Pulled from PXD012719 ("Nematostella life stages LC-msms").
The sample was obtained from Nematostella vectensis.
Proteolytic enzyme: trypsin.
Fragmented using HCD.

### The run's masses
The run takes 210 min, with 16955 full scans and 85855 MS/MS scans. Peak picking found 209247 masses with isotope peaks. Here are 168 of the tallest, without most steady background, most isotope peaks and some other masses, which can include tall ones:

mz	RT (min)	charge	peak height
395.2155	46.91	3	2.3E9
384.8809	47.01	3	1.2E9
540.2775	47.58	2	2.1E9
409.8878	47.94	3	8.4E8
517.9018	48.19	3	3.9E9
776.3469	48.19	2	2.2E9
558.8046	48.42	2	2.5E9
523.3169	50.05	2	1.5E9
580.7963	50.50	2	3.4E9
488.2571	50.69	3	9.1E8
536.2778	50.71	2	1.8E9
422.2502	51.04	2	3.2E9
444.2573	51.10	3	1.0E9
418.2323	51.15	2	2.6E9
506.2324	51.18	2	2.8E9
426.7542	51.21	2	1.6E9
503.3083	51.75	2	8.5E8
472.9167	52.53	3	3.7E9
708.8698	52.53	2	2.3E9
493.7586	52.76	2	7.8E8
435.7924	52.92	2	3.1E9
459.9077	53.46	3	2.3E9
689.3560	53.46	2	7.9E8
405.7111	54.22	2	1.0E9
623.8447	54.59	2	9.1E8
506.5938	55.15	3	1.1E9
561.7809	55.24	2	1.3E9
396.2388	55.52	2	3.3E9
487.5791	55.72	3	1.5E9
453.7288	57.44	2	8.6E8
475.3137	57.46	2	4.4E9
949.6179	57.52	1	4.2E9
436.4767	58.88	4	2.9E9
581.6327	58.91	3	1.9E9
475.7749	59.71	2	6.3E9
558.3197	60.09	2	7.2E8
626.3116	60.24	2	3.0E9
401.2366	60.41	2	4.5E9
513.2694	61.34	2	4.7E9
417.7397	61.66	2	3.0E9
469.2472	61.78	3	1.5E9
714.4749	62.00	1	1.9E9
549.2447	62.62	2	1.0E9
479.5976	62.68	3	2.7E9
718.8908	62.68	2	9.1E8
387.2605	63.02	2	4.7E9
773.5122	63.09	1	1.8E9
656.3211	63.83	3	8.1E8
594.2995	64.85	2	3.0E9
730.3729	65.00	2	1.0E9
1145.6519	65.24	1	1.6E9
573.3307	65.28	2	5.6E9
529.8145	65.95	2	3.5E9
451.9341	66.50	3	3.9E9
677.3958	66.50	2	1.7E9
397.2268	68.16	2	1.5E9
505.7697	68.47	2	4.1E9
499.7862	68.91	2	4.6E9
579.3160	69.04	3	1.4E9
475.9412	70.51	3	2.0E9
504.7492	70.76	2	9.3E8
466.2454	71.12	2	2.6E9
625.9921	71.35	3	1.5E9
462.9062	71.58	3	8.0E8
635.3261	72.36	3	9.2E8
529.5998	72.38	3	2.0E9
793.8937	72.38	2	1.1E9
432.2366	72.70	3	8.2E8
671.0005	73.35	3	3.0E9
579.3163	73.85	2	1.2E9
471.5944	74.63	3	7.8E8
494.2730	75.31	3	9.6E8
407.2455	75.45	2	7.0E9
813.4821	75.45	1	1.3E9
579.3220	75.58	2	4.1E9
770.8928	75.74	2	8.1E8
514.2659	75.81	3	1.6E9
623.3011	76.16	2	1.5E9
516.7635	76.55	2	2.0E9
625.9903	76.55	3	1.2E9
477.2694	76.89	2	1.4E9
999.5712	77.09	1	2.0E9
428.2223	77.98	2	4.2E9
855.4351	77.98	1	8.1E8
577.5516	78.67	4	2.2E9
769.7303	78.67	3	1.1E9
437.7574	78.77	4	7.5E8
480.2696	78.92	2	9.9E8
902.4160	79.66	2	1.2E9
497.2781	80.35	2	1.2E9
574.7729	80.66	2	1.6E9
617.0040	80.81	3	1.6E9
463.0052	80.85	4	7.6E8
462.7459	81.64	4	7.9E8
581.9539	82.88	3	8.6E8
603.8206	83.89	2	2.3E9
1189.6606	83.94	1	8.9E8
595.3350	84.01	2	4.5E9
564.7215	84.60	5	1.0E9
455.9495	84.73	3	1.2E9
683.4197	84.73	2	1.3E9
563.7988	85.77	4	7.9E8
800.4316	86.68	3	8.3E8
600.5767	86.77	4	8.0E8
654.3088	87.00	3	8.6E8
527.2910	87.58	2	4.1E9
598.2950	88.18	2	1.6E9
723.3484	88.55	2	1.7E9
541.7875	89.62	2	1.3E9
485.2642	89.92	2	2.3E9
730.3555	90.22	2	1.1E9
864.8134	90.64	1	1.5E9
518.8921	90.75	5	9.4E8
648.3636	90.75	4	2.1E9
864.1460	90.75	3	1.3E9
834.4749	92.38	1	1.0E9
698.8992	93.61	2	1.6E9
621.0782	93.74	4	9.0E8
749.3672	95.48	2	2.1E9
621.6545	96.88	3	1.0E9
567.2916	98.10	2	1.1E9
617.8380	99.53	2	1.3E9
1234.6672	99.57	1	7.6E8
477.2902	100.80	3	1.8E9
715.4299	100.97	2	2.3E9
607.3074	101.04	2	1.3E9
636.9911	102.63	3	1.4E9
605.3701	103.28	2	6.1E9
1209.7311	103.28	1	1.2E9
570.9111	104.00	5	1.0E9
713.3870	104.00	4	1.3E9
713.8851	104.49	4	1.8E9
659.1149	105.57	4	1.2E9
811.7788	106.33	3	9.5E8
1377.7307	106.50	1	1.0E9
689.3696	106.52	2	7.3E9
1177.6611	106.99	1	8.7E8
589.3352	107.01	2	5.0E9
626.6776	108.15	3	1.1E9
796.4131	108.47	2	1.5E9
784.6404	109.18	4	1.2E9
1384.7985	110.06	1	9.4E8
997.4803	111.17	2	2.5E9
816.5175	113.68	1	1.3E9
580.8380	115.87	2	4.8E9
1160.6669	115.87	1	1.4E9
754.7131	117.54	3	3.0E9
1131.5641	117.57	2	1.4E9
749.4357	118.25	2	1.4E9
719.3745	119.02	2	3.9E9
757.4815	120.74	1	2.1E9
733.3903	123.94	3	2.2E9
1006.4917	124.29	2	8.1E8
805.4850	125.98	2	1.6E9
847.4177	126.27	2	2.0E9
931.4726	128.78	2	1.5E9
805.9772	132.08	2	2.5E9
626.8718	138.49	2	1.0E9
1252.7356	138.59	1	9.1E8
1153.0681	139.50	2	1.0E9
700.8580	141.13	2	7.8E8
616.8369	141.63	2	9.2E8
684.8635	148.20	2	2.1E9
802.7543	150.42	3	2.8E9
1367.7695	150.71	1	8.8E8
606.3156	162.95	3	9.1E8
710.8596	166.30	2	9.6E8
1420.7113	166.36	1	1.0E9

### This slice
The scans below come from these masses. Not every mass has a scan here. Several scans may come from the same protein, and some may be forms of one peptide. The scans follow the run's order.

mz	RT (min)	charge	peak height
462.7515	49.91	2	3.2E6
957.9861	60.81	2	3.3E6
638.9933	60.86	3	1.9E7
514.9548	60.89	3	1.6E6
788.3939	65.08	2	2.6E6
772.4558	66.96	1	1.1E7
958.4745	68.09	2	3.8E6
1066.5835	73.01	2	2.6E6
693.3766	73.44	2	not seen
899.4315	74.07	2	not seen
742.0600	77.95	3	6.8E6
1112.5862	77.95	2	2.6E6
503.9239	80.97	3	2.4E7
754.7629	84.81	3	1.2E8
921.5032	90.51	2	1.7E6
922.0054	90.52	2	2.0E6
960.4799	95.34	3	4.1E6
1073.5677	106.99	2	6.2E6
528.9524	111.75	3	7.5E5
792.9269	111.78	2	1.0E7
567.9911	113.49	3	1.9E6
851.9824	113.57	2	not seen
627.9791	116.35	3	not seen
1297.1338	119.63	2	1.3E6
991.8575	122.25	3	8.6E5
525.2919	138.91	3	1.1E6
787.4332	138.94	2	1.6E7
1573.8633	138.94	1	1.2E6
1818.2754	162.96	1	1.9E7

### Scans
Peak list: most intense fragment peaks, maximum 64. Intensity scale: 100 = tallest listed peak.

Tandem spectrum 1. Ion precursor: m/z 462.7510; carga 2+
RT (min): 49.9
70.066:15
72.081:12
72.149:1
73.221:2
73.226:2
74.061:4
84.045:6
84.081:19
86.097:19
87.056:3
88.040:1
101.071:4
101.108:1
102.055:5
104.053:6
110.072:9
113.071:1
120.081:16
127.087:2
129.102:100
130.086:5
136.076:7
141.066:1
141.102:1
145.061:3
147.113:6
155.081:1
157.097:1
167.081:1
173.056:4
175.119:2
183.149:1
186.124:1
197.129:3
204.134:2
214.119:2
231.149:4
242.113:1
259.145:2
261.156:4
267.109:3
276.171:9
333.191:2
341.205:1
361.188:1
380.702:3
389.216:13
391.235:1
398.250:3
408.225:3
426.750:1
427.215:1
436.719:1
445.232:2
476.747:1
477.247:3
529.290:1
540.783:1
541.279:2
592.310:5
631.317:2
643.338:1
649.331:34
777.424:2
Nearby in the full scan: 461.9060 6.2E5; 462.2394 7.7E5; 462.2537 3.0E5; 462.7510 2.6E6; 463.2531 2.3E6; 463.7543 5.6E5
Candidate sequences:
* FKGPSFGGK	high, 99%
Assignments:
70.066:15 immonium P
72.081:12 ?
72.149:1 ?
73.221:2 ?
73.226:2 ?
74.061:4 ?
84.045:6 ?
84.081:19 immonium K-NH3
86.097:19 ?
87.056:3 ?
88.040:1 ?
101.071:4 ?
101.108:1 immonium K
102.055:5 ?
104.053:6 ?
110.072:9 ?
113.071:1 ?
120.081:16 immonium F
127.087:2 ?
129.102:100 y1-H2O
130.086:5 y1-NH3
136.076:7 ?
141.066:1 ?
141.102:1 ?
145.061:3 ?
147.113:6 y1
155.081:1 ?
157.097:1 ?
167.081:1 ?
173.056:4 ?
175.119:2 ?
183.149:1 ?
186.124:1 y2-H2O
197.129:3 ?
204.134:2 y2
214.119:2 ?
231.149:4 ?
242.113:1 int(GPS)
259.145:2 b5^2+
261.156:4 y3
267.109:3 ?
276.171:9 b2
333.191:2 b3
341.205:1 ?
361.188:1 b7^2+
380.702:3 y8-NH3^2+
389.216:13 y8^2+
391.235:1 ?
398.250:3 ?
408.225:3 y4
426.750:1 ?
427.215:1 ?
436.719:1 ?
445.232:2 ?
476.747:1 ?
477.247:3 y5-H2O
529.290:1 ?
540.783:1 ?
541.279:2 ?
592.310:5 y6
631.317:2 y7-H2O
643.338:1 ?
649.331:34 y7
777.424:2 y8

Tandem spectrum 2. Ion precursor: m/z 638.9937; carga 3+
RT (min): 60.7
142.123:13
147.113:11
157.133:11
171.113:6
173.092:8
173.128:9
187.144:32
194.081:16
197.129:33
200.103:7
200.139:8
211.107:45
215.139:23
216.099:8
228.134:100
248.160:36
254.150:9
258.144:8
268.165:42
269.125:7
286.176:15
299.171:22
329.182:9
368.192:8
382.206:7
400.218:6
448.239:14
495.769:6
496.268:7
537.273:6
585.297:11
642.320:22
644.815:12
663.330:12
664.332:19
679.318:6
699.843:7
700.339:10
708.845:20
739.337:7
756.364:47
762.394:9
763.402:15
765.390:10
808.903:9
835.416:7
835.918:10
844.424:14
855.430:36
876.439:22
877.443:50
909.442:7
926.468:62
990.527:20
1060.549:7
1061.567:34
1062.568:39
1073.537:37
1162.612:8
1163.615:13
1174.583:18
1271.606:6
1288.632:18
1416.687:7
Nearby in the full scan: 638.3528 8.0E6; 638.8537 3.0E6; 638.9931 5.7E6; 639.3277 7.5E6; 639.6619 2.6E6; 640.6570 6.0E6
Candidate sequences:
* VQASLGANTFAVNGHAETK	high, 99%
Assignments:
142.123:13 ?
147.113:11 y1
157.133:11 ?
171.113:6 int(LG)
173.092:8 ?
173.128:9 ?
187.144:32 ?
194.081:16 ?
197.129:33 ?
200.103:7 int(QA)
200.139:8 a2
211.107:45 b2-NH3
215.139:23 ?
216.099:8 int(NT)
228.134:100 b2
248.160:36 y2
254.150:9 ?
258.144:8 int(SLG)
268.165:42 ?
269.125:7 ?
286.176:15 ?
299.171:22 b3
329.182:9 int(ASLG)
368.192:8 b4-H2O
382.206:7 ?
400.218:6 int(QASL)
448.239:14 y4
495.769:6 ?
496.268:7 ?
537.273:6 y10^2+
585.297:11 y5
642.320:22 y6
644.815:12 y12^2+
663.330:12 ?
664.332:19 ?
679.318:6 ?
699.843:7 y14-H2O^2+
700.339:10 y14-NH3^2+
708.845:20 y14^2+
739.337:7 y7-NH3
756.364:47 y7
762.394:9 ?
763.402:15 ?
765.390:10 y15^2+
808.903:9 y16^2+
835.416:7 y17-H2O^2+
835.918:10 y17-NH3^2+
844.424:14 y17^2+
855.430:36 y8
876.439:22 ?
877.443:50 ?
909.442:7 y9-NH3
926.468:62 y9
990.527:20 ?
1060.549:7 b11
1061.567:34 ?
1062.568:39 ?
1073.537:37 y10
1162.612:8 ?
1163.615:13 ?
1174.583:18 y11
1271.606:6 y12-NH3
1288.632:18 y12
1416.687:7 y14
Likely co-fragmented peptide: ITAINVNDSVTK, 2+, precursor 637.85. Ions: 215.139 [b2] | 286.176 [b3] | 663.330 [y6] | 762.394 [y7] | 876.439 [y8]

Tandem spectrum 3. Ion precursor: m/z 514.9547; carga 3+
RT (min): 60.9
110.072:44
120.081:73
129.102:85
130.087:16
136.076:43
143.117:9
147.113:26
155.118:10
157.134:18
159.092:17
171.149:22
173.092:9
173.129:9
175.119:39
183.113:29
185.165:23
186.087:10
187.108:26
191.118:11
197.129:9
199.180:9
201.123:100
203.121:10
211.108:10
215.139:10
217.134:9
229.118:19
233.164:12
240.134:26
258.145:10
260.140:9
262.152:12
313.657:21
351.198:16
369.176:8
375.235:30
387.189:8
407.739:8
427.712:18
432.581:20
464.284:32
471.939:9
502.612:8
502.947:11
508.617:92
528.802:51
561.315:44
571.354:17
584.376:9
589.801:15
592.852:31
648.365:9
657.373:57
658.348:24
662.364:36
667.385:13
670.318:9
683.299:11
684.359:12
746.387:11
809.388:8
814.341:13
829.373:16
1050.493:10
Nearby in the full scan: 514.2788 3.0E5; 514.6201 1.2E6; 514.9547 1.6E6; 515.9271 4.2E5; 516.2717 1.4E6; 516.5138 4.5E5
Candidate sequences:
* EVEKELLPC(cam)LRR via the M+1 peak	high, 99%
Assignments:
110.072:44 ?
120.081:73 ?
129.102:85 ?
130.087:16 ?
136.076:43 ?
143.117:9 ?
147.113:26 ?
155.118:10 ?
157.134:18 ?
159.092:17 ?
171.149:22 ?
173.092:9 ?
173.129:9 ?
175.119:39 y1
183.113:29 ?
185.165:23 ?
186.087:10 ?
187.108:26 ?
191.118:11 ?
197.129:9 ?
199.180:9 ?
201.123:100 a2
203.121:10 ?
211.108:10 b2-H2O
215.139:10 ?
217.134:9 ?
229.118:19 b2
233.164:12 ?
240.134:26 ?
258.145:10 ?
260.140:9 ?
262.152:12 ?
313.657:21 ?
351.198:16 y5^2+
369.176:8 int(EKE-H2O)
375.235:30 ?
387.189:8 int(EKE)
407.739:8 y6^2+
427.712:18 ?
432.581:20 ?
464.284:32 y7^2+
471.939:9 ?
502.612:8 ?
502.947:11 ?
508.617:92 precursor-H2O^3+
528.802:51 y8^2+
561.315:44 ?
571.354:17 ?
584.376:9 ?
589.801:15 ?
592.852:31 y9^2+
648.365:9 y10-H2O^2+
657.373:57 y10^2+
658.348:24 ?
662.364:36 ?
667.385:13 ?
670.318:9 ?
683.299:11 ?
684.359:12 ?
746.387:11 ?
809.388:8 ?
814.341:13 ?
829.373:16 ?
1050.493:10 ?

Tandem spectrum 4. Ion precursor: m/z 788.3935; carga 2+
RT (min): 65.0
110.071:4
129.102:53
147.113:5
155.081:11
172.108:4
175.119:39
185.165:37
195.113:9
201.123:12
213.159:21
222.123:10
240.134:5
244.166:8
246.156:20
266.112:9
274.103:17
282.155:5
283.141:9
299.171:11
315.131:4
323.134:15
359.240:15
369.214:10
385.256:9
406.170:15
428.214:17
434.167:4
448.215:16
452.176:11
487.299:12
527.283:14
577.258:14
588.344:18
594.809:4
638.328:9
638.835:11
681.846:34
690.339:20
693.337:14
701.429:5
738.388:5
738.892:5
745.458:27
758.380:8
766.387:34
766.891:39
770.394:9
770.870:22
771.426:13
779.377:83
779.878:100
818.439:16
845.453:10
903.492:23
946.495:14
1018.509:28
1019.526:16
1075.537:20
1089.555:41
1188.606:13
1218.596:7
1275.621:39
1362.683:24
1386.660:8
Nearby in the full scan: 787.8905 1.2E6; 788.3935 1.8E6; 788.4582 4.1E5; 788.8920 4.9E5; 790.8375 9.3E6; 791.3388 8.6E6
Candidate sequences:
* SADIDVEGPDFKGPK via the M+1 peak	very low, 35%
Assignments:
110.071:4 ?
129.102:53 y1-H2O
147.113:5 y1
155.081:11 ?
172.108:4 ?
175.119:39 ?
185.165:37 ?
195.113:9 ?
201.123:12 ?
213.159:21 ?
222.123:10 ?
240.134:5 ?
244.166:8 y2
246.156:20 ?
266.112:9 ?
274.103:17 b3
282.155:5 ?
283.141:9 ?
299.171:11 ?
315.131:4 ?
323.134:15 ?
359.240:15 ?
369.214:10 ?
385.256:9 ?
406.170:15 ?
428.214:17 ?
434.167:4 ?
448.215:16 ?
452.176:11 ?
487.299:12 ?
527.283:14 ?
577.258:14 ?
588.344:18 ?
594.809:4 ?
638.328:9 ?
638.835:11 ?
681.846:34 ?
690.339:20 ?
693.337:14 ?
701.429:5 ?
738.388:5 ?
738.892:5 ?
745.458:27 ?
758.380:8 ?
766.387:34 ?
766.891:39 ?
770.394:9 ?
770.870:22 ?
771.426:13 ?
779.377:83 precursor-NH3^2+
779.878:100 precursor-NH3^2+ 13C
818.439:16 ?
845.453:10 y8
903.492:23 ?
946.495:14 ?
1018.509:28 ?
1019.526:16 ?
1075.537:20 ?
1089.555:41 ?
1188.606:13 y11
1218.596:7 ?
1275.621:39 ?
1362.683:24 ?
1386.660:8 ?

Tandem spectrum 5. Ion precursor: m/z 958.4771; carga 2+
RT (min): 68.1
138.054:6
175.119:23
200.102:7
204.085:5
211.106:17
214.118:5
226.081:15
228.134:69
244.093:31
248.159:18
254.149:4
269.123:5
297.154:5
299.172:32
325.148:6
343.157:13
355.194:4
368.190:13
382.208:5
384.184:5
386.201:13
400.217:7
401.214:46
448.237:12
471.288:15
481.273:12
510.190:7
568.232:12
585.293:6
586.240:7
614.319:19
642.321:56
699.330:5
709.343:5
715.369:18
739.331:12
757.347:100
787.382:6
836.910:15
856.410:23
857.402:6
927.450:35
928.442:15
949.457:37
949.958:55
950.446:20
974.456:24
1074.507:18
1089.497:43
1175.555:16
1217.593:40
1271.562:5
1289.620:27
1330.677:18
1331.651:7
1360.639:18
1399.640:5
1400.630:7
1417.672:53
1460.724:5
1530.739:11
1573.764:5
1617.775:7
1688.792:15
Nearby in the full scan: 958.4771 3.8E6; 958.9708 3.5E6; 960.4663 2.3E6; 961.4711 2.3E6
Relative to scan 2, this peptide measures about 0.98 Da heavier. The peaks in common include scan 2's b2, b3, y2, y4, y5 and y6. Moved by the same mass: scan 2's y7 to 757.347, y8 to 856.410, y9 to 927.450, y10 to 1074.507, y11 to 1175.555.
Candidate sequences:
* VQASLGANTFAVN(deam)GHAETK	high, 99%
Assignments:
138.054:6 ?
175.119:23 ?
200.102:7 int(QA)
204.085:5 ?
211.106:17 b2-NH3
214.118:5 ?
226.081:15 ?
228.134:69 b2
244.093:31 ?
248.159:18 y2
254.149:4 ?
269.123:5 ?
297.154:5 ?
299.172:32 b3
325.148:6 ?
343.157:13 int(AVN(deam)G)
355.194:4 ?
368.190:13 b4-H2O
382.208:5 ?
384.184:5 ?
386.201:13 b4
400.217:7 int(QASL)
401.214:46 ?
448.237:12 y4
471.288:15 ?
481.273:12 b5-H2O
510.190:7 ?
568.232:12 ?
585.293:6 y5
586.240:7 ?
614.319:19 ?
642.321:56 y6
699.330:5 ?
709.343:5 y14^2+
715.369:18 ?
739.331:12 y7-H2O
757.347:100 y7
787.382:6 ?
836.910:15 ?
856.410:23 y8
857.402:6 ?
927.450:35 y9
928.442:15 ?
949.457:37 precursor-H2O^2+
949.958:55 precursor-NH3^2+
950.446:20 ?
974.456:24 ?
1074.507:18 y10
1089.497:43 ?
1175.555:16 y11
1217.593:40 ?
1271.562:5 ?
1289.620:27 y12
1330.677:18 ?
1331.651:7 b14
1360.639:18 y13
1399.640:5 y14-H2O
1400.630:7 y14-NH3
1417.672:53 y14
1460.724:5 ?
1530.739:11 y15
1573.764:5 ?
1617.775:7 y16
1688.792:15 y17

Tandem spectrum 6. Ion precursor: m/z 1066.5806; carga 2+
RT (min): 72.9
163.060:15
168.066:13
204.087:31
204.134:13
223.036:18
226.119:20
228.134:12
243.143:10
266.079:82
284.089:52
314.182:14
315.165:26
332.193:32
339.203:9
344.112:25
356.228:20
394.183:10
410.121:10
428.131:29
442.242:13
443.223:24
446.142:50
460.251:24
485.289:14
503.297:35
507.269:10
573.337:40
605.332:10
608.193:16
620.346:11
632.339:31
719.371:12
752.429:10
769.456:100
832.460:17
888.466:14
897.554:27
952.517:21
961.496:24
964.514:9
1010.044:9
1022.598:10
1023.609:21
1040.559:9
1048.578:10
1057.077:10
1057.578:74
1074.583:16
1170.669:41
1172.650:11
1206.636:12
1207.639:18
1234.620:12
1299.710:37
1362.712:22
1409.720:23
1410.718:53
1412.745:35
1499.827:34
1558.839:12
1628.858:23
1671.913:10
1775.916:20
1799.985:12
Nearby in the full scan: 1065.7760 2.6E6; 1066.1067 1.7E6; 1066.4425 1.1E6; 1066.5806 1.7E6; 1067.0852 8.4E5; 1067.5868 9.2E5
Candidate sequences: no confident match

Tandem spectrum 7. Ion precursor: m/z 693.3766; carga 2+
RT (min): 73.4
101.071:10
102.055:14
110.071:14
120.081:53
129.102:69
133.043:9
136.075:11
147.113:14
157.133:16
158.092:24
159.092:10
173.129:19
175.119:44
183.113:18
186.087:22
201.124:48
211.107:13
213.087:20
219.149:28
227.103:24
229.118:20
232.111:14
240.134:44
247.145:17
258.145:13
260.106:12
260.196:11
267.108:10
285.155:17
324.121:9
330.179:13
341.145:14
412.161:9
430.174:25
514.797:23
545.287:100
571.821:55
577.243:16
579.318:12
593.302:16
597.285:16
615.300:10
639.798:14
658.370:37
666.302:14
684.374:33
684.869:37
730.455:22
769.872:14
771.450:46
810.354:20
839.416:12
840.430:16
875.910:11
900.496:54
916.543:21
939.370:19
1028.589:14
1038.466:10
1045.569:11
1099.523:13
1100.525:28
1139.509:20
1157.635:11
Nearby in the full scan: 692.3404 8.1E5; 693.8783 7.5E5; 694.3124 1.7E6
Candidate sequences:
* EVEKELLPC(cam)LR	high, 99%
Assignments:
101.071:10 ?
102.055:14 a1
110.071:14 ?
120.081:53 ?
129.102:69 ?
133.043:9 immonium C(cam)
136.075:11 ?
147.113:14 ?
157.133:16 ?
158.092:24 y1-NH3
159.092:10 ?
173.129:19 ?
175.119:44 y1
183.113:18 ?
186.087:22 ?
201.124:48 a2
211.107:13 b2-H2O
213.087:20 ?
219.149:28 ?
227.103:24 ?
229.118:20 b2
232.111:14 ?
240.134:44 ?
247.145:17 ?
258.145:13 ?
260.106:12 ?
260.196:11 ?
267.108:10 ?
285.155:17 ?
324.121:9 ?
330.179:13 ?
341.145:14 ?
412.161:9 ?
430.174:25 ?
514.797:23 y8^2+
545.287:100 y4
571.821:55 ?
577.243:16 ?
579.318:12 y9^2+
593.302:16 ?
597.285:16 b5-H2O
615.300:10 b5
639.798:14 ?
658.370:37 y5
666.302:14 ?
684.374:33 precursor-H2O^2+
684.869:37 precursor-NH3^2+
730.455:22 ?
769.872:14 ?
771.450:46 y6
810.354:20 ?
839.416:12 ?
840.430:16 ?
875.910:11 ?
900.496:54 y7
916.543:21 ?
939.370:19 ?
1028.589:14 y8
1038.466:10 ?
1045.569:11 ?
1099.523:13 ?
1100.525:28 ?
1139.509:20 ?
1157.635:11 y9

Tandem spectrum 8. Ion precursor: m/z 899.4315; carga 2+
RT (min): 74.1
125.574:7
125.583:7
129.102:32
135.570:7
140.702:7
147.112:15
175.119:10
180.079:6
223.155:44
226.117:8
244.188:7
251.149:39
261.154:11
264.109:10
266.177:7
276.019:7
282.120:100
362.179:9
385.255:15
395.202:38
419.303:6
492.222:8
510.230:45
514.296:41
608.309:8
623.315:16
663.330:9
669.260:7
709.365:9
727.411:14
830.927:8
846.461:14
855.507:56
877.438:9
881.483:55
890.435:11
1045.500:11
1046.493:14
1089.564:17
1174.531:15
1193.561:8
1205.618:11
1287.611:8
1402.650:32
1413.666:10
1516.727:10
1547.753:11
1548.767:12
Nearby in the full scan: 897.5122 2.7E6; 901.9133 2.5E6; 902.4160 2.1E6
Candidate sequences:
* SGHIDIEGPDFDGPNVK via the M+1 peak	fairly high, 90%
Assignments:
125.574:7 ?
125.583:7 ?
129.102:32 y1-H2O
135.570:7 ?
140.702:7 ?
147.112:15 y1
175.119:10 ?
180.079:6 ?
223.155:44 ?
226.117:8 ?
244.188:7 ?
251.149:39 ?
261.154:11 ?
264.109:10 b3-H2O
266.177:7 ?
276.019:7 ?
282.120:100 b3
362.179:9 ?
385.255:15 ?
395.202:38 b4
419.303:6 ?
492.222:8 b5-H2O
510.230:45 b5
514.296:41 y5
608.309:8 ?
623.315:16 b6
663.330:9 ?
669.260:7 ?
709.365:9 ?
727.411:14 ?
830.927:8 ?
846.461:14 ?
855.507:56 ?
877.438:9 ?
881.483:55 ?
890.435:11 ?
1045.500:11 y10
1046.493:14 ?
1089.564:17 ?
1174.531:15 y11
1193.561:8 ?
1205.618:11 ?
1287.611:8 y12
1402.650:32 y13
1413.666:10 ?
1516.727:10 ?
1547.753:11 ?
1548.767:12 ?

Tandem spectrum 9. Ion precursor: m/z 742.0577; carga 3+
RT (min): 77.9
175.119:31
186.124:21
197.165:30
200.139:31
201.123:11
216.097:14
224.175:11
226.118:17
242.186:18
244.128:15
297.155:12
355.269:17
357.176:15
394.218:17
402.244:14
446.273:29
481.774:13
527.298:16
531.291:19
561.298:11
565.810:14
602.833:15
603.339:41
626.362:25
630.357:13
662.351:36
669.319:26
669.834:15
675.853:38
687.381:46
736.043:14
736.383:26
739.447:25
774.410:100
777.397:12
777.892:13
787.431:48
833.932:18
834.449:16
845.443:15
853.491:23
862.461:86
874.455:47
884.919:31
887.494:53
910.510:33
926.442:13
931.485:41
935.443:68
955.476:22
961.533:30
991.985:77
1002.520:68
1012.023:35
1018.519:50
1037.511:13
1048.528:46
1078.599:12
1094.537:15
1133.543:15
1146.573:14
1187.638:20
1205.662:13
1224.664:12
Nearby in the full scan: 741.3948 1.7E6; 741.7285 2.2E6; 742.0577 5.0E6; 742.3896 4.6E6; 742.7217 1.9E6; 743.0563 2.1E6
Candidate sequences:
* AKLNELYGEDKVSLTDASLR via the M+2 peak	high, 99%
Assignments:
175.119:31 y1
186.124:21 ?
197.165:30 ?
200.139:31 b2
201.123:11 ?
216.097:14 ?
224.175:11 ?
226.118:17 ?
242.186:18 ?
244.128:15 ?
297.155:12 ?
355.269:17 ?
357.176:15 int(LNE)
394.218:17 ?
402.244:14 ?
446.273:29 y4
481.774:13 ?
527.298:16 ?
531.291:19 ?
561.298:11 y5
565.810:14 ?
602.833:15 y11^2+
603.339:41 y11^2+ 13C
626.362:25 ?
630.357:13 ?
662.351:36 y6
669.319:26 ?
669.834:15 ?
675.853:38 ?
687.381:46 ?
736.043:14 ?
736.383:26 ?
739.447:25 ?
774.410:100 ?
777.397:12 y14^2+
777.892:13 ?
787.431:48 ?
833.932:18 y15^2+
834.449:16 ?
845.443:15 y8-NH3
853.491:23 ?
862.461:86 y8
874.455:47 ?
884.919:31 ?
887.494:53 ?
910.510:33 ?
926.442:13 ?
931.485:41 ?
935.443:68 ?
955.476:22 y17^2+
961.533:30 y9
991.985:77 ?
1002.520:68 ?
1012.023:35 y18^2+
1018.519:50 b9
1037.511:13 ?
1048.528:46 ?
1078.599:12 ?
1094.537:15 ?
1133.543:15 b10
1146.573:14 ?
1187.638:20 y11-NH3
1205.662:13 ?
1224.664:12 ?

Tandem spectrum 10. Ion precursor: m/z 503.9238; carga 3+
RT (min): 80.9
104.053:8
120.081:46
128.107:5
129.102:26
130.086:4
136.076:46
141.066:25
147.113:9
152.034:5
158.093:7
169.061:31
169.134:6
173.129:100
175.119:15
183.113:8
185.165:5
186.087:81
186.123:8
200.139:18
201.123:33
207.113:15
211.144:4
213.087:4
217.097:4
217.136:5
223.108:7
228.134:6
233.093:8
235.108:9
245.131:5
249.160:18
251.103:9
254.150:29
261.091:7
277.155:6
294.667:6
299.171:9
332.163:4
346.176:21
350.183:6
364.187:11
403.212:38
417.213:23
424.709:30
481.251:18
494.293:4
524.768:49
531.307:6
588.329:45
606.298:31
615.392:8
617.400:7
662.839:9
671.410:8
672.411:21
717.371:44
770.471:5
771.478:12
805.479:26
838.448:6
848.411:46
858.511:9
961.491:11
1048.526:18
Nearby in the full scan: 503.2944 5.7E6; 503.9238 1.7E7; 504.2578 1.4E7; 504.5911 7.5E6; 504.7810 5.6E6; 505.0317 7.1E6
Candidate sequences:
* ANLYSLMEGKPMR	high, 99%
Assignments:
104.053:8 immonium M
120.081:46 ?
128.107:5 ?
129.102:26 ?
130.086:4 ?
136.076:46 immonium Y
141.066:25 ?
147.113:9 ?
152.034:5 ?
158.093:7 a2
169.061:31 b2-NH3
169.134:6 ?
173.129:100 int(SL-CO)
175.119:15 y1
183.113:8 int(SL-H2O)
185.165:5 ?
186.087:81 b2
186.123:8 int(GK)
200.139:18 int(NL-CO)
201.123:33 int(SL)
207.113:15 ?
211.144:4 ?
213.087:4 ?
217.097:4 ?
217.136:5 int(LM-CO)
223.108:7 int(YS-CO)
228.134:6 int(NL)
233.093:8 int(YS-H2O)
235.108:9 ?
245.131:5 int(LM)
249.160:18 int(LY-CO)
251.103:9 int(YS)
254.150:29 ?
261.091:7 int(ME)
277.155:6 int(LY)
294.667:6 y5^2+
299.171:9 b3
332.163:4 int(SLM)
346.176:21 int(LYS-H2O)
350.183:6 y6-H2O^2+
364.187:11 int(LYS)
403.212:38 y3
417.213:23 ?
424.709:30 y7^2+
481.251:18 y8^2+
494.293:4 ?
524.768:49 y9^2+
531.307:6 y4
588.329:45 y5
606.298:31 y10^2+
615.392:8 ?
617.400:7 ?
662.839:9 y11^2+
671.410:8 ?
672.411:21 ?
717.371:44 y6
770.471:5 ?
771.478:12 ?
805.479:26 ?
838.448:6 ?
848.411:46 y7
858.511:9 ?
961.491:11 y8
1048.526:18 y9

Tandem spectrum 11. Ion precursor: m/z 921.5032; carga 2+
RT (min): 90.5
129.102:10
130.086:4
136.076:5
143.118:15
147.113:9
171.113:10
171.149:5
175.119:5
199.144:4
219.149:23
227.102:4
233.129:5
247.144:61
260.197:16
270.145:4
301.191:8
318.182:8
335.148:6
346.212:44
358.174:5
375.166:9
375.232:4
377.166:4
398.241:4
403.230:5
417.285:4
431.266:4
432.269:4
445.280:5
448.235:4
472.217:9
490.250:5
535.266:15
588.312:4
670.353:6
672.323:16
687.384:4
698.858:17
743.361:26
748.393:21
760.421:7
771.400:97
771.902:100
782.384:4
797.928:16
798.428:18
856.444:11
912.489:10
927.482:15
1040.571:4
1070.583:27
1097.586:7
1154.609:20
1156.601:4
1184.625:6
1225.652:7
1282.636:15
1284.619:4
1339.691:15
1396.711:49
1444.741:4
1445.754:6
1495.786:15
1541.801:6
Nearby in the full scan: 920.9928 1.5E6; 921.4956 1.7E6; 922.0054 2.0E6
Candidate sequences:
* FVVVGGGAGGLAIAHSLC(cam)R via the M+1 peak	fairly high, 90%
Assignments:
129.102:10 ?
130.086:4 ?
136.076:5 ?
143.118:15 int(GL-CO)
147.113:9 ?
171.113:10 int(GL)
171.149:5 int(VV-CO)
175.119:5 y1
199.144:4 int(VV)
219.149:23 a2
227.102:4 ?
233.129:5 ?
247.144:61 b2
260.197:16 ?
270.145:4 ?
301.191:8 ?
318.182:8 ?
335.148:6 y2
346.212:44 b3
358.174:5 ?
375.166:9 ?
375.232:4 ?
377.166:4 ?
398.241:4 ?
403.230:5 ?
417.285:4 a4
431.266:4 ?
432.269:4 ?
445.280:5 b4
448.235:4 y3
472.217:9 ?
490.250:5 ?
535.266:15 y4
588.312:4 ?
670.353:6 y14^2+
672.323:16 y5
687.384:4 b8
698.858:17 y15^2+
743.361:26 y6
748.393:21 y16^2+
760.421:7 ?
771.400:97 ?
771.902:100 ?
782.384:4 ?
797.928:16 y17^2+
798.428:18 y17^2+ 13C
856.444:11 y7
912.489:10 precursor-NH3^2+
927.482:15 y8
1040.571:4 y9
1070.583:27 ?
1097.586:7 y10
1154.609:20 y11
1156.601:4 ?
1184.625:6 ?
1225.652:7 y12
1282.636:15 ?
1284.619:4 ?
1339.691:15 y14
1396.711:49 y15
1444.741:4 ?
1445.754:6 ?
1495.786:15 y16
1541.801:6 ?

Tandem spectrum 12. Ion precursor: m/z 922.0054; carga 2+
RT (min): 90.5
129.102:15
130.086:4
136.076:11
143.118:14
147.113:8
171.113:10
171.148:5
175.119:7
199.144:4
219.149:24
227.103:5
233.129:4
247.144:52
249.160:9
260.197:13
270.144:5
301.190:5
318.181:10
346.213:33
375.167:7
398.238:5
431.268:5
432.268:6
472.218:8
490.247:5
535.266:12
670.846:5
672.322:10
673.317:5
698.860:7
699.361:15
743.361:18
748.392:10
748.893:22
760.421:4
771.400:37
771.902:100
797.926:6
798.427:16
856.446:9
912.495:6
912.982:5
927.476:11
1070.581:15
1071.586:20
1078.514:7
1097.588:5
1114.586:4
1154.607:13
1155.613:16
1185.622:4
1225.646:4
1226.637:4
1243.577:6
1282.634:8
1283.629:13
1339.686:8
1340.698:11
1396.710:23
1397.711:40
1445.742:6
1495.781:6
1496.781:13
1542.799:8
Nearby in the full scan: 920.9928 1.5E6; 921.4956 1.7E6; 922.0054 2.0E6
Candidate sequences:
* FVVVGGGAGGLAIAHSLC(cam)R via the M+2 peak	fairly high, 90%
Assignments:
129.102:15 ?
130.086:4 ?
136.076:11 ?
143.118:14 ?
147.113:8 ?
171.113:10 ?
171.148:5 ?
175.119:7 y1
199.144:4 ?
219.149:24 a2
227.103:5 ?
233.129:4 ?
247.144:52 b2
249.160:9 ?
260.197:13 ?
270.144:5 ?
301.190:5 ?
318.181:10 ?
346.213:33 b3
375.167:7 ?
398.238:5 ?
431.268:5 ?
432.268:6 ?
472.218:8 ?
490.247:5 ?
535.266:12 y4
670.846:5 ?
672.322:10 y5
673.317:5 ?
698.860:7 y15^2+
699.361:15 y15^2+ 13C
743.361:18 y6
748.392:10 y16^2+
748.893:22 y16^2+ 13C
760.421:4 ?
771.400:37 ?
771.902:100 ?
797.926:6 y17^2+
798.427:16 y17^2+ 13C
856.446:9 y7
912.495:6 ?
912.982:5 ?
927.476:11 y8
1070.581:15 ?
1071.586:20 ?
1078.514:7 ?
1097.588:5 y10
1114.586:4 ?
1154.607:13 y11
1155.613:16 y11 13C
1185.622:4 ?
1225.646:4 y12
1226.637:4 ?
1243.577:6 ?
1282.634:8 ?
1283.629:13 ?
1339.686:8 y14
1340.698:11 y14 13C
1396.710:23 y15
1397.711:40 y15 13C
1445.742:6 ?
1495.781:6 y16
1496.781:13 y16 13C
1542.799:8 ?

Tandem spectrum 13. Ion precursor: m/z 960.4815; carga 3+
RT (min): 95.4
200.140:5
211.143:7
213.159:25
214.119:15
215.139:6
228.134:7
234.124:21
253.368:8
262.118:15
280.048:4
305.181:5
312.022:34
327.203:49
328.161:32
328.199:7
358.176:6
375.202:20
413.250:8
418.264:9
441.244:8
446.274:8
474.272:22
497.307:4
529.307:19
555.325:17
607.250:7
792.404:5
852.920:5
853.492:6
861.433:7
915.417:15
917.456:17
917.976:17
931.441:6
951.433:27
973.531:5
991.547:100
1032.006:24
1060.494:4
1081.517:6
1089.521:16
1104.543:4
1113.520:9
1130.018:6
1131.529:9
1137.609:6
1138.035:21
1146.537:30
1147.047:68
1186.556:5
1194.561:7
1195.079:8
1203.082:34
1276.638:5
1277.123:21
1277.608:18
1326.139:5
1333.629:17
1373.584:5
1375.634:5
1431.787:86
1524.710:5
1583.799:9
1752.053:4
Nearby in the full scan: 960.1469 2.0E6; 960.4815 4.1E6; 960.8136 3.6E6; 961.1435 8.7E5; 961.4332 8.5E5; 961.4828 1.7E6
Candidate sequences: no confident match

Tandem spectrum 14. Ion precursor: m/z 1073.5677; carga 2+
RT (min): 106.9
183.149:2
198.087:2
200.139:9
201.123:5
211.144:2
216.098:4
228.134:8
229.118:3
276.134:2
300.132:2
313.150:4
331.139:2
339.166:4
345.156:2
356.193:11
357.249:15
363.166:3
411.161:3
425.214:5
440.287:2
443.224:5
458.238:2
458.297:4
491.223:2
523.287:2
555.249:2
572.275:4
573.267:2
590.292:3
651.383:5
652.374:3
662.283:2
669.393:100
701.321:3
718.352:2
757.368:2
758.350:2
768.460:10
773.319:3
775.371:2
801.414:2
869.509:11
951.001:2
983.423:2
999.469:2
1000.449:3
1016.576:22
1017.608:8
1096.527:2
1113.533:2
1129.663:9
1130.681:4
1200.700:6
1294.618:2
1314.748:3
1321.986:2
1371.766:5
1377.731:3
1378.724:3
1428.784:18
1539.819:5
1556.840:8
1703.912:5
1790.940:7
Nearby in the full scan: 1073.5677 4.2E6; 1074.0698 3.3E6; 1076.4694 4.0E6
Candidate sequences:
* NLQSFQGGNAIFTVPNTPIK	high, 99%
Assignments:
183.149:2 int(PI-CO)
198.087:2 int(QS-H2O)
200.139:9 a2
201.123:5 int(TV)
211.144:2 int(PI)
216.098:4 int(QS)
228.134:8 b2
229.118:3 ?
276.134:2 int(FQ)
300.132:2 int(GGNA)
313.150:4 int(PNT)
331.139:2 ?
339.166:4 b3-NH3
345.156:2 int(QSF-H2O)
356.193:11 b3
357.249:15 y3
363.166:3 int(QSF)
411.161:3 ?
425.214:5 b4-H2O
440.287:2 y4-H2O
443.224:5 b4
458.238:2 ?
458.297:4 y4
491.223:2 int(QSFQ)
523.287:2 int(PNTPI)
555.249:2 ?
572.275:4 ?
573.267:2 b5-NH3
590.292:3 b5
651.383:5 y6-H2O
652.374:3 ?
662.283:2 ?
669.393:100 y6
701.321:3 b6-NH3
718.352:2 b6
757.368:2 b7-H2O
758.350:2 b7-NH3
768.460:10 y7
773.319:3 ?
775.371:2 b7
801.414:2 ?
869.509:11 y8
951.001:2 y18-H2O^2+
983.423:2 ?
999.469:2 b10-H2O
1000.449:3 b10-NH3
1016.576:22 y9
1017.608:8 ?
1096.527:2 ?
1113.533:2 b11-NH3
1129.663:9 y10
1130.681:4 ?
1200.700:6 y11
1294.618:2 ?
1314.748:3 y12
1321.986:2 ?
1371.766:5 y13
1377.731:3 ?
1378.724:3 ?
1428.784:18 y14
1539.819:5 y15-NH3
1556.840:8 y15
1703.912:5 y16
1790.940:7 y17

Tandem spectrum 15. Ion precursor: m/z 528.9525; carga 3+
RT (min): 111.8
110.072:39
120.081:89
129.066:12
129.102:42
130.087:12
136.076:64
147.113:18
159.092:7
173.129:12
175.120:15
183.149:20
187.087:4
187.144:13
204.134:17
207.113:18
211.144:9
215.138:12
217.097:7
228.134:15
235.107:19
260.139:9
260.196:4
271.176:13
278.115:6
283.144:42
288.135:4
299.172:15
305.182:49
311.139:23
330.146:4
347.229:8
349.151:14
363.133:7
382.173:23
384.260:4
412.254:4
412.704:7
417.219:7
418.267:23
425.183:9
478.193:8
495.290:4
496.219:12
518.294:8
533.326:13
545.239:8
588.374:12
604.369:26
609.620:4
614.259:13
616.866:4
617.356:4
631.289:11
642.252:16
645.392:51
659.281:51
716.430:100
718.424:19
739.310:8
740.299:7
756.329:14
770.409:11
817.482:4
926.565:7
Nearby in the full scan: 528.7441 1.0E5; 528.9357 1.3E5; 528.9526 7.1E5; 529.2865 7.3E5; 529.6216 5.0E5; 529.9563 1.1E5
Candidate sequences:
* FYAYNPLAGGILTGK	high, 99%
Assignments:
110.072:39 ?
120.081:89 immonium F
129.066:12 int(AG)
129.102:42 y1-H2O
130.087:12 y1-NH3
136.076:64 immonium Y
147.113:18 y1
159.092:7 ?
173.129:12 ?
175.120:15 ?
183.149:20 int(PL-CO)
187.087:4 ?
187.144:13 int(LT-CO)
204.134:17 y2
207.113:18 int(YA-CO)
211.144:9 int(PL)
215.138:12 int(LT)
217.097:7 ?
228.134:15 int(GGI)
235.107:19 int(YA)
260.139:9 ?
260.196:4 ?
271.176:13 ?
278.115:6 int(YN)
283.144:42 a2
288.135:4 ?
299.172:15 int(LAGG)
305.182:49 y3
311.139:23 b2
330.146:4 ?
347.229:8 ?
349.151:14 int(AYN)
363.133:7 ?
382.173:23 b3
384.260:4 ?
412.254:4 ?
412.704:7 ?
417.219:7 ?
418.267:23 y4
425.183:9 ?
478.193:8 ?
495.290:4 ?
496.219:12 ?
518.294:8 ?
533.326:13 ?
545.239:8 b4
588.374:12 y6
604.369:26 ?
609.620:4 ?
614.259:13 ?
616.866:4 ?
617.356:4 ?
631.289:11 a5
642.252:16 b5-NH3
645.392:51 y7
659.281:51 b5
716.430:100 y8
718.424:19 ?
739.310:8 b6-NH3
740.299:7 ?
756.329:14 b6
770.409:11 ?
817.482:4 ?
926.565:7 y10

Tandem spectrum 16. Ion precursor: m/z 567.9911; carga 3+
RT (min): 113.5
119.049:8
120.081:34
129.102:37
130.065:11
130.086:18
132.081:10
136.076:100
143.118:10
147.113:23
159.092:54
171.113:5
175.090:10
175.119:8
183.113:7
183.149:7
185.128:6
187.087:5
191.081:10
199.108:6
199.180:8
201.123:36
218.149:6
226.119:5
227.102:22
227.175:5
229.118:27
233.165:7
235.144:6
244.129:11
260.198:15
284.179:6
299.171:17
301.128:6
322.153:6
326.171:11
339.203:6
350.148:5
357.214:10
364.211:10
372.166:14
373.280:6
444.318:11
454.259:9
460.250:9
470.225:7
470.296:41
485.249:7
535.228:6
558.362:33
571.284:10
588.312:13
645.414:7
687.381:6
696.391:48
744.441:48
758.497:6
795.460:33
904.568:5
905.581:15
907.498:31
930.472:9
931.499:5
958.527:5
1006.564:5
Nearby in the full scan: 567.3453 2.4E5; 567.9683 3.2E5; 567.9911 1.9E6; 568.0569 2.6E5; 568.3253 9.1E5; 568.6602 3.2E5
Candidate sequences:
* KDILPEVYWNALIK	high, 99%
Assignments:
119.049:8 ?
120.081:34 ?
129.102:37 y1-H2O
130.065:11 ?
130.086:18 y1-NH3
132.081:10 ?
136.076:100 immonium Y
143.118:10 ?
147.113:23 y1
159.092:54 immonium W
171.113:5 ?
175.090:10 ?
175.119:8 ?
183.113:7 ?
183.149:7 ?
185.128:6 int(AL)
187.087:5 ?
191.081:10 ?
199.108:6 ?
199.180:8 int(IL-CO)
201.123:36 int(DI-CO)
218.149:6 ?
226.119:5 b2-H2O
227.102:22 b2-NH3
227.175:5 int(IL)
229.118:27 int(DI)
233.165:7 ?
235.144:6 ?
244.129:11 b2
260.198:15 y2
284.179:6 b5^2+
299.171:17 int(NAL)
301.128:6 int(WN)
322.153:6 int(YW-CO)
326.171:11 int(PEV)
339.203:6 b3-H2O
350.148:5 int(YW)
357.214:10 b3
364.211:10 y6-NH3^2+
372.166:14 int(WNA)
373.280:6 y3
444.318:11 y4
454.259:9 y7^2+
460.250:9 ?
470.225:7 ?
470.296:41 b4
485.249:7 int(WNAL)
535.228:6 int(YWNA)
558.362:33 y5
571.284:10 ?
588.312:13 ?
645.414:7 ?
687.381:6 ?
696.391:48 b6
744.441:48 y6
758.497:6 ?
795.460:33 b7
904.568:5 ?
905.581:15 ?
907.498:31 y7
930.472:9 ?
931.499:5 ?
958.527:5 b8
1006.564:5 y8

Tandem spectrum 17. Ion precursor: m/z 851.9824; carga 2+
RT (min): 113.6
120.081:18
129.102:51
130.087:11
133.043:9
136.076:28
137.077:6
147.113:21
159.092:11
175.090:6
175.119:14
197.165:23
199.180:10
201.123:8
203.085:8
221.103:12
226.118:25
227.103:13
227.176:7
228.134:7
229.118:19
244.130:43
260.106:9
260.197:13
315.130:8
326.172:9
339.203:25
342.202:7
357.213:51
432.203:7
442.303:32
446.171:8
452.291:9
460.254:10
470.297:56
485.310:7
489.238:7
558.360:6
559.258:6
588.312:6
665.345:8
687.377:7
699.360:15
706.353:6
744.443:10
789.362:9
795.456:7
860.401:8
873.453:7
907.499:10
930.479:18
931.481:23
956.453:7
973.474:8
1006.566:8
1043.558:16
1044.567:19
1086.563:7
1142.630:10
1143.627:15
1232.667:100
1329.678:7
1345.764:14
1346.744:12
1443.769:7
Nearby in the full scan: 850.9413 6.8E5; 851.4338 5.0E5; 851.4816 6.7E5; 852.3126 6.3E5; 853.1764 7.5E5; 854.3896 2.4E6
Candidate sequences:
* KDILPEVYWNALIK via the M+1 peak	high, 98%
Assignments:
120.081:18 ?
129.102:51 y1-H2O
130.087:11 y1-NH3
133.043:9 ?
136.076:28 immonium Y
137.077:6 immonium Y 13C
147.113:21 y1
159.092:11 immonium W
175.090:6 ?
175.119:14 ?
197.165:23 ?
199.180:10 int(IL-CO)
201.123:8 int(DI-CO)
203.085:8 ?
221.103:12 ?
226.118:25 b2-H2O
227.103:13 b2-NH3
227.176:7 int(IL)
228.134:7 ?
229.118:19 int(DI)
244.130:43 b2
260.106:9 ?
260.197:13 y2
315.130:8 ?
326.172:9 int(PEV)
339.203:25 b3-H2O
342.202:7 int(DIL)
357.213:51 b3
432.203:7 ?
442.303:32 a4
446.171:8 ?
452.291:9 b4-H2O
460.254:10 ?
470.297:56 b4
485.310:7 ?
489.238:7 ?
558.360:6 y5
559.258:6 ?
588.312:6 ?
665.345:8 b11^2+
687.377:7 ?
699.360:15 ?
706.353:6 ?
744.443:10 y6
789.362:9 int(PEVYWN)
795.456:7 b7
860.401:8 ?
873.453:7 ?
907.499:10 y7
930.479:18 ?
931.481:23 ?
956.453:7 ?
973.474:8 ?
1006.566:8 y8
1043.558:16 ?
1044.567:19 ?
1086.563:7 ?
1142.630:10 ?
1143.627:15 ?
1232.667:100 y10
1329.678:7 b11
1345.764:14 ?
1346.744:12 ?
1443.769:7 ?

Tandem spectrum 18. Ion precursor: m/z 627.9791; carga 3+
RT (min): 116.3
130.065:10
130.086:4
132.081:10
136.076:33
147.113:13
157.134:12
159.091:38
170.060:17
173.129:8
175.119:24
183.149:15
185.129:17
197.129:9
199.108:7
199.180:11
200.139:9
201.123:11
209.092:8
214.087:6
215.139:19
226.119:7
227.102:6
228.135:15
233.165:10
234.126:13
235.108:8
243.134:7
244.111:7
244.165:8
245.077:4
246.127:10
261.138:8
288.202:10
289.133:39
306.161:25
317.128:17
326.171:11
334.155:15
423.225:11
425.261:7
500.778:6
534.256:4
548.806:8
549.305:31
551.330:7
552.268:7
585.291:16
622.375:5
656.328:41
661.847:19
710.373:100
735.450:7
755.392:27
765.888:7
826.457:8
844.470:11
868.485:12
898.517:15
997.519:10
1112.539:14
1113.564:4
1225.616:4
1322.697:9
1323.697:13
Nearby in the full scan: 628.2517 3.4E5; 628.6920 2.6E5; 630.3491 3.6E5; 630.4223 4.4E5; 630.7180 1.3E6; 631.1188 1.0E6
Candidate sequences:
* WFEPPLDELVAC(cam)HLR	high, 99%
Assignments:
130.065:10 ?
130.086:4 ?
132.081:10 ?
136.076:33 ?
147.113:13 ?
157.134:12 ?
159.091:38 immonium W
170.060:17 ?
173.129:8 ?
175.119:24 y1
183.149:15 ?
185.129:17 ?
197.129:9 ?
199.108:7 int(EP-CO)
199.180:11 ?
200.139:9 ?
201.123:11 ?
209.092:8 int(EP-H2O)
214.087:6 ?
215.139:19 int(EL-CO)
226.119:7 ?
227.102:6 int(EP)
228.135:15 ?
233.165:10 ?
234.126:13 ?
235.108:8 ?
243.134:7 int(EL)
244.111:7 ?
244.165:8 ?
245.077:4 int(DE)
246.127:10 ?
261.138:8 ?
288.202:10 y2
289.133:39 ?
306.161:25 a2
317.128:17 ?
326.171:11 int(PLD)
334.155:15 b2
423.225:11 int(PPLD)
425.261:7 y3
500.778:6 ?
534.256:4 ?
548.806:8 ?
549.305:31 ?
551.330:7 ?
552.268:7 int(PPLDE)
585.291:16 y4
622.375:5 ?
656.328:41 y5
661.847:19 y11^2+
710.373:100 y12^2+
735.450:7 ?
755.392:27 y6
765.888:7 y13-H2O^2+
826.457:8 ?
844.470:11 ?
868.485:12 y7
898.517:15 ?
997.519:10 y8
1112.539:14 y9
1113.564:4 ?
1225.616:4 y10
1322.697:9 y11
1323.697:13 y11 13C

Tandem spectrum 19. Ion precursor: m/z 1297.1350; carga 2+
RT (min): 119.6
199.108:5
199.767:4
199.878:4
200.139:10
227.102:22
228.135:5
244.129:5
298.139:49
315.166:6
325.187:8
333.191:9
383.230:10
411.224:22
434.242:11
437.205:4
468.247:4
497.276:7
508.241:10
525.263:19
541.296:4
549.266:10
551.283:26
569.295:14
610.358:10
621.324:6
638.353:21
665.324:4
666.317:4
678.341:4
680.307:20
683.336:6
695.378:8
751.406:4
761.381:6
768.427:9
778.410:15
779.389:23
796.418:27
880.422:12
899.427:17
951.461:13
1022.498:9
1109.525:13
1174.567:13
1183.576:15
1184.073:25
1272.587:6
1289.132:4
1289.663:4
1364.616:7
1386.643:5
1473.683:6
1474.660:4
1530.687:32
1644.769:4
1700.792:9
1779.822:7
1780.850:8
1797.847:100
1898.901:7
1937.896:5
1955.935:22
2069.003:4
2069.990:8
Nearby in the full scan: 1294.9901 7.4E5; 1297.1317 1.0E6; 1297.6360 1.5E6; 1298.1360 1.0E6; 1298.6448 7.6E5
Candidate sequences:
* NLPEALGTPGIGSNYSAATVMDTWK	high, 99%
Assignments:
199.108:5 int(TP)
199.767:4 ?
199.878:4 ?
200.139:10 a2
227.102:22 int(PE)
228.135:5 b2
244.129:5 int(AAT)
298.139:49 int(PEA)
315.166:6 int(GIGS)
325.187:8 b3
333.191:9 y2
383.230:10 ?
411.224:22 int(LPEA)
434.242:11 y3
437.205:4 b4-NH3
468.247:4 int(PEALG)
497.276:7 ?
508.241:10 b5-NH3
525.263:19 b5
541.296:4 ?
549.266:10 y4
551.283:26 ?
569.295:14 int(PEALGT)
610.358:10 a6
621.324:6 b6-NH3
638.353:21 b6
665.324:4 ?
666.317:4 ?
678.341:4 b7-NH3
680.307:20 y5
683.336:6 ?
695.378:8 b7
751.406:4 ?
761.381:6 ?
768.427:9 a8
778.410:15 b8-H2O
779.389:23 y6
796.418:27 b8
880.422:12 y7
899.427:17 y17^2+
951.461:13 y8
1022.498:9 y9
1109.525:13 y10
1174.567:13 y23-H2O^2+
1183.576:15 y23^2+
1184.073:25 y23^2+ 13C
1272.587:6 y11
1289.132:4 ?
1289.663:4 ?
1364.616:7 ?
1386.643:5 y12
1473.683:6 y13
1474.660:4 ?
1530.687:32 y14
1644.769:4 ?
1700.792:9 y16
1779.822:7 y17-H2O
1780.850:8 y17-NH3
1797.847:100 y17
1898.901:7 y18
1937.896:5 y19-H2O
1955.935:22 y19
2069.003:4 y20
2069.990:8 y20 13C

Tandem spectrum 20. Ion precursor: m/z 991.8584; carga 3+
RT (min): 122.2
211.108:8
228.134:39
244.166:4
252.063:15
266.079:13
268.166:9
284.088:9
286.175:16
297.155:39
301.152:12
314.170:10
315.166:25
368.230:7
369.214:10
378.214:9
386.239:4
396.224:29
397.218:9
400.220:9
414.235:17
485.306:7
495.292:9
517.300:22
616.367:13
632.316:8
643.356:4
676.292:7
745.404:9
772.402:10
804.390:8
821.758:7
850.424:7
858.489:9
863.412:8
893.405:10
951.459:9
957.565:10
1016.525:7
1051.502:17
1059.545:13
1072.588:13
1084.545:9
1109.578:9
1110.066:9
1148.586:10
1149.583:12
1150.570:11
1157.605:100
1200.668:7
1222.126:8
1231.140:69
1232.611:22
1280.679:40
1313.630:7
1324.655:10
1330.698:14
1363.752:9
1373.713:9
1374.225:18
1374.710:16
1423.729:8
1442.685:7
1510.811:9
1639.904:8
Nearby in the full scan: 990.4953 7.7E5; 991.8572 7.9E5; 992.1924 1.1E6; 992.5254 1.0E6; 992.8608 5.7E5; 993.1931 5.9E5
Candidate sequences:
* LNSVVFPVSYNDKFYKDVLEVGELAK	high, 99%
Assignments:
211.108:8 b2-NH3
228.134:39 b2
244.166:4 ?
252.063:15 ?
266.079:13 ?
268.166:9 int(SVV-H2O)
284.088:9 ?
286.175:16 int(SVV)
297.155:39 b3-H2O
301.152:12 int(NSV)
314.170:10 int(ELA)
315.166:25 b3
368.230:7 ?
369.214:10 ?
378.214:9 ?
386.239:4 a4
396.224:29 b4-H2O
397.218:9 ?
400.220:9 int(NSVV)
414.235:17 b4
485.306:7 ?
495.292:9 b5-H2O
517.300:22 y5
616.367:13 y6
632.316:8 ?
643.356:4 b6-NH3
676.292:7 int(PVSYND)
745.404:9 y7
772.402:10 ?
804.390:8 ?
821.758:7 ?
850.424:7 ?
858.489:9 y8
863.412:8 ?
893.405:10 ?
951.459:9 ?
957.565:10 y9
1016.525:7 ?
1051.502:17 ?
1059.545:13 y18^2+
1072.588:13 y10
1084.545:9 ?
1109.578:9 ?
1110.066:9 ?
1148.586:10 y20-H2O^2+
1149.583:12 ?
1150.570:11 ?
1157.605:100 y20^2+
1200.668:7 y11
1222.126:8 y21-H2O^2+
1231.140:69 y21^2+
1232.611:22 ?
1280.679:40 y22^2+
1313.630:7 ?
1324.655:10 ?
1330.698:14 ?
1363.752:9 y12
1373.713:9 y24^2+
1374.225:18 y24^2+ 13C
1374.710:16 ?
1423.729:8 ?
1442.685:7 ?
1510.811:9 y13
1639.904:8 ?

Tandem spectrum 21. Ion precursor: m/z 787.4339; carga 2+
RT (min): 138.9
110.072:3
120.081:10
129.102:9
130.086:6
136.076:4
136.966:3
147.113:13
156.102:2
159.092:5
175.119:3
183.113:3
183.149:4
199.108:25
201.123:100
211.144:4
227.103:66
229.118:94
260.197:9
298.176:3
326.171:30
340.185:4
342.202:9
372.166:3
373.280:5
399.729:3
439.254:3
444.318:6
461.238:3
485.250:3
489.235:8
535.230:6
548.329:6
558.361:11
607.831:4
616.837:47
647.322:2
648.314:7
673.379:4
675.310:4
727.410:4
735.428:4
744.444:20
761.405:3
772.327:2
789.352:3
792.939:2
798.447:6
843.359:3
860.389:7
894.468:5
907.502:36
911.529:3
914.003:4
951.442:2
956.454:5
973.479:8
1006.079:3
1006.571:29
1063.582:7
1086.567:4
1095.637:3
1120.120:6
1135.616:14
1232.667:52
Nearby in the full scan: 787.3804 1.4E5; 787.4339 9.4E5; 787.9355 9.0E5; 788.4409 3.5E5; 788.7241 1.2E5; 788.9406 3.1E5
Relative to scan 16, the neutral mass is about 128.10 Da lighter. Recurring here: that scan's y1, y2, y3, y4, y5, y6, y7 and y8. Moved by the same mass: that scan's b3 to 229.118 (b2 here), b4 to 342.202 (b3 here).
Candidate sequences:
* DILPEVYWNALIK	high, 99%
Assignments:
110.072:3 ?
120.081:10 ?
129.102:9 y1-H2O
130.086:6 y1-NH3
136.076:4 immonium Y
136.966:3 ?
147.113:13 y1
156.102:2 ?
159.092:5 immonium W
175.119:3 ?
183.113:3 ?
183.149:4 int(LP-CO)
199.108:25 int(PE-CO)
201.123:100 a2
211.144:4 int(LP)
227.103:66 int(PE)
229.118:94 b2
260.197:9 y2
298.176:3 ?
326.171:30 int(PEV)
340.185:4 int(LPE)
342.202:9 b3
372.166:3 int(WNA)
373.280:5 y3
399.729:3 ?
439.254:3 b4
444.318:6 y4
461.238:3 ?
485.250:3 int(WNAL)
489.235:8 int(PEVY)
535.230:6 int(YWNA)
548.329:6 ?
558.361:11 y5
607.831:4 y10-H2O^2+
616.837:47 y10^2+
647.322:2 ?
648.314:7 ?
673.379:4 y11^2+
675.310:4 int(PEVYW)
727.410:4 y6-NH3
735.428:4 ?
744.444:20 y6
761.405:3 ?
772.327:2 ?
789.352:3 int(PEVYWN)
792.939:2 ?
798.447:6 ?
843.359:3 ?
860.389:7 ?
894.468:5 ?
907.502:36 y7
911.529:3 ?
914.003:4 ?
951.442:2 ?
956.454:5 ?
973.479:8 ?
1006.079:3 ?
1006.571:29 y8
1063.582:7 ?
1086.567:4 ?
1095.637:3 ?
1120.120:6 ?
1135.616:14 y9
1232.667:52 y10

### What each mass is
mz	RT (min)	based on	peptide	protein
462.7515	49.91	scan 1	FKGPSFGGK	Neuroblast differentiation-associated protein AHNAK-like (A7SRT1)
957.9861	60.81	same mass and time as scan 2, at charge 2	VQASLGANTFAVNGHAETK	Transcription factor BTF3 (A7RTW0)
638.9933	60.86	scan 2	VQASLGANTFAVNGHAETK	Transcription factor BTF3 (A7RTW0)
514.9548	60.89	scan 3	EVEKELLPC(cam)LRR via the M+1 peak	NADP-dependent oxidoreductase domain-containing protein (A7S4K0)
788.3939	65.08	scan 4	SADIDVEGPDFKGPK via the M+1 peak (only a guess)	Neuroblast differentiation-associated protein AHNAK-like (A7SRT1), if the peptide is right
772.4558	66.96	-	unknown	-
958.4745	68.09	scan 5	VQASLGANTFAVN(deam)GHAETK	Transcription factor BTF3 (A7RTW0)
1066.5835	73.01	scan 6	unknown	-
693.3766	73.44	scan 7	EVEKELLPC(cam)LR	NADP-dependent oxidoreductase domain-containing protein (A7S4K0)
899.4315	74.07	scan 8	SGHIDIEGPDFDGPNVK via the M+1 peak	Neuroblast differentiation-associated protein AHNAK-like (A7SRT1)
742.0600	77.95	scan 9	AKLNELYGEDKVSLTDASLR via the M+2 peak	NADP-dependent oxidoreductase domain-containing protein (A7S4K0)
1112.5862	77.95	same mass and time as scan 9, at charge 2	AKLNELYGEDKVSLTDASLR via the M+2 peak	NADP-dependent oxidoreductase domain-containing protein (A7S4K0)
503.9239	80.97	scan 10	ANLYSLMEGKPMR	Sulfide:quinone oxidoreductase, mitochondrial (A7REX4)
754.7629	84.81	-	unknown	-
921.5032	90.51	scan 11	FVVVGGGAGGLAIAHSLC(cam)R via the M+1 peak	Sulfide:quinone oxidoreductase, mitochondrial (A7REX4)
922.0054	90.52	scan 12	FVVVGGGAGGLAIAHSLC(cam)R via the M+2 peak	Sulfide:quinone oxidoreductase, mitochondrial (A7REX4)
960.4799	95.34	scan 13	unknown	-
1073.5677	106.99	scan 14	NLQSFQGGNAIFTVPNTPIK	Sulfide:quinone oxidoreductase, mitochondrial (A7REX4)
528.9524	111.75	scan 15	FYAYNPLAGGILTGK	NADP-dependent oxidoreductase domain-containing protein (A7S4K0)
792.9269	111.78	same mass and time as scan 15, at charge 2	FYAYNPLAGGILTGK	NADP-dependent oxidoreductase domain-containing protein (A7S4K0)
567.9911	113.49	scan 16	KDILPEVYWNALIK	Sulfide:quinone oxidoreductase, mitochondrial (A7REX4)
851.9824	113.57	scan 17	KDILPEVYWNALIK via the M+1 peak	Sulfide:quinone oxidoreductase, mitochondrial (A7REX4)
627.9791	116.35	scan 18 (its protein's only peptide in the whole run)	WFEPPLDELVAC(cam)HLR	CSN12-like protein (A7S8I2) (rests on one peptide)
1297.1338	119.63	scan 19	NLPEALGTPGIGSNYSAATVMDTWK	Sulfide:quinone oxidoreductase, mitochondrial (A7REX4)
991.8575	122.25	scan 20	LNSVVFPVSYNDKFYKDVLEVGELAK	N-terminal methionine N(alpha)-acetyltransferase NatE (A7SWI3)
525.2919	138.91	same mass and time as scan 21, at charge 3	DILPEVYWNALIK	Sulfide:quinone oxidoreductase, mitochondrial (A7REX4)
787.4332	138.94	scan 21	DILPEVYWNALIK	Sulfide:quinone oxidoreductase, mitochondrial (A7REX4)
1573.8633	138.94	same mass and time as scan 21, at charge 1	DILPEVYWNALIK	Sulfide:quinone oxidoreductase, mitochondrial (A7REX4)
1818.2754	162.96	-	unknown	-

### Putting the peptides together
- Scans 1 and 8: 2 peptides of Neuroblast differentiation-associated protein AHNAK-like (NEMVEDRAFT_v1g192832, A7SRT1). These scans cover residues 15-31 and 146-154 of its 817 residues. Scan 4 may belong here too.
- Scans 3, 7, 9 and 15: 4 peptides of NADP-dependent oxidoreductase domain-containing protein (NEMVEDRAFT_v1g166341, A7S4K0). These scans cover residues 170-181, 186-200 and 243-262 of its 324 residues.
- Scans 10, 11, 12, 14, 16, 17, 19 and 21: 6 peptides of Sulfide:quinone oxidoreductase, mitochondrial (NEMVEDRAFT_v1g157740, A7REX4). These scans cover residues 31-49, 141-185, 350-362 and 411-424 of its 443 residues.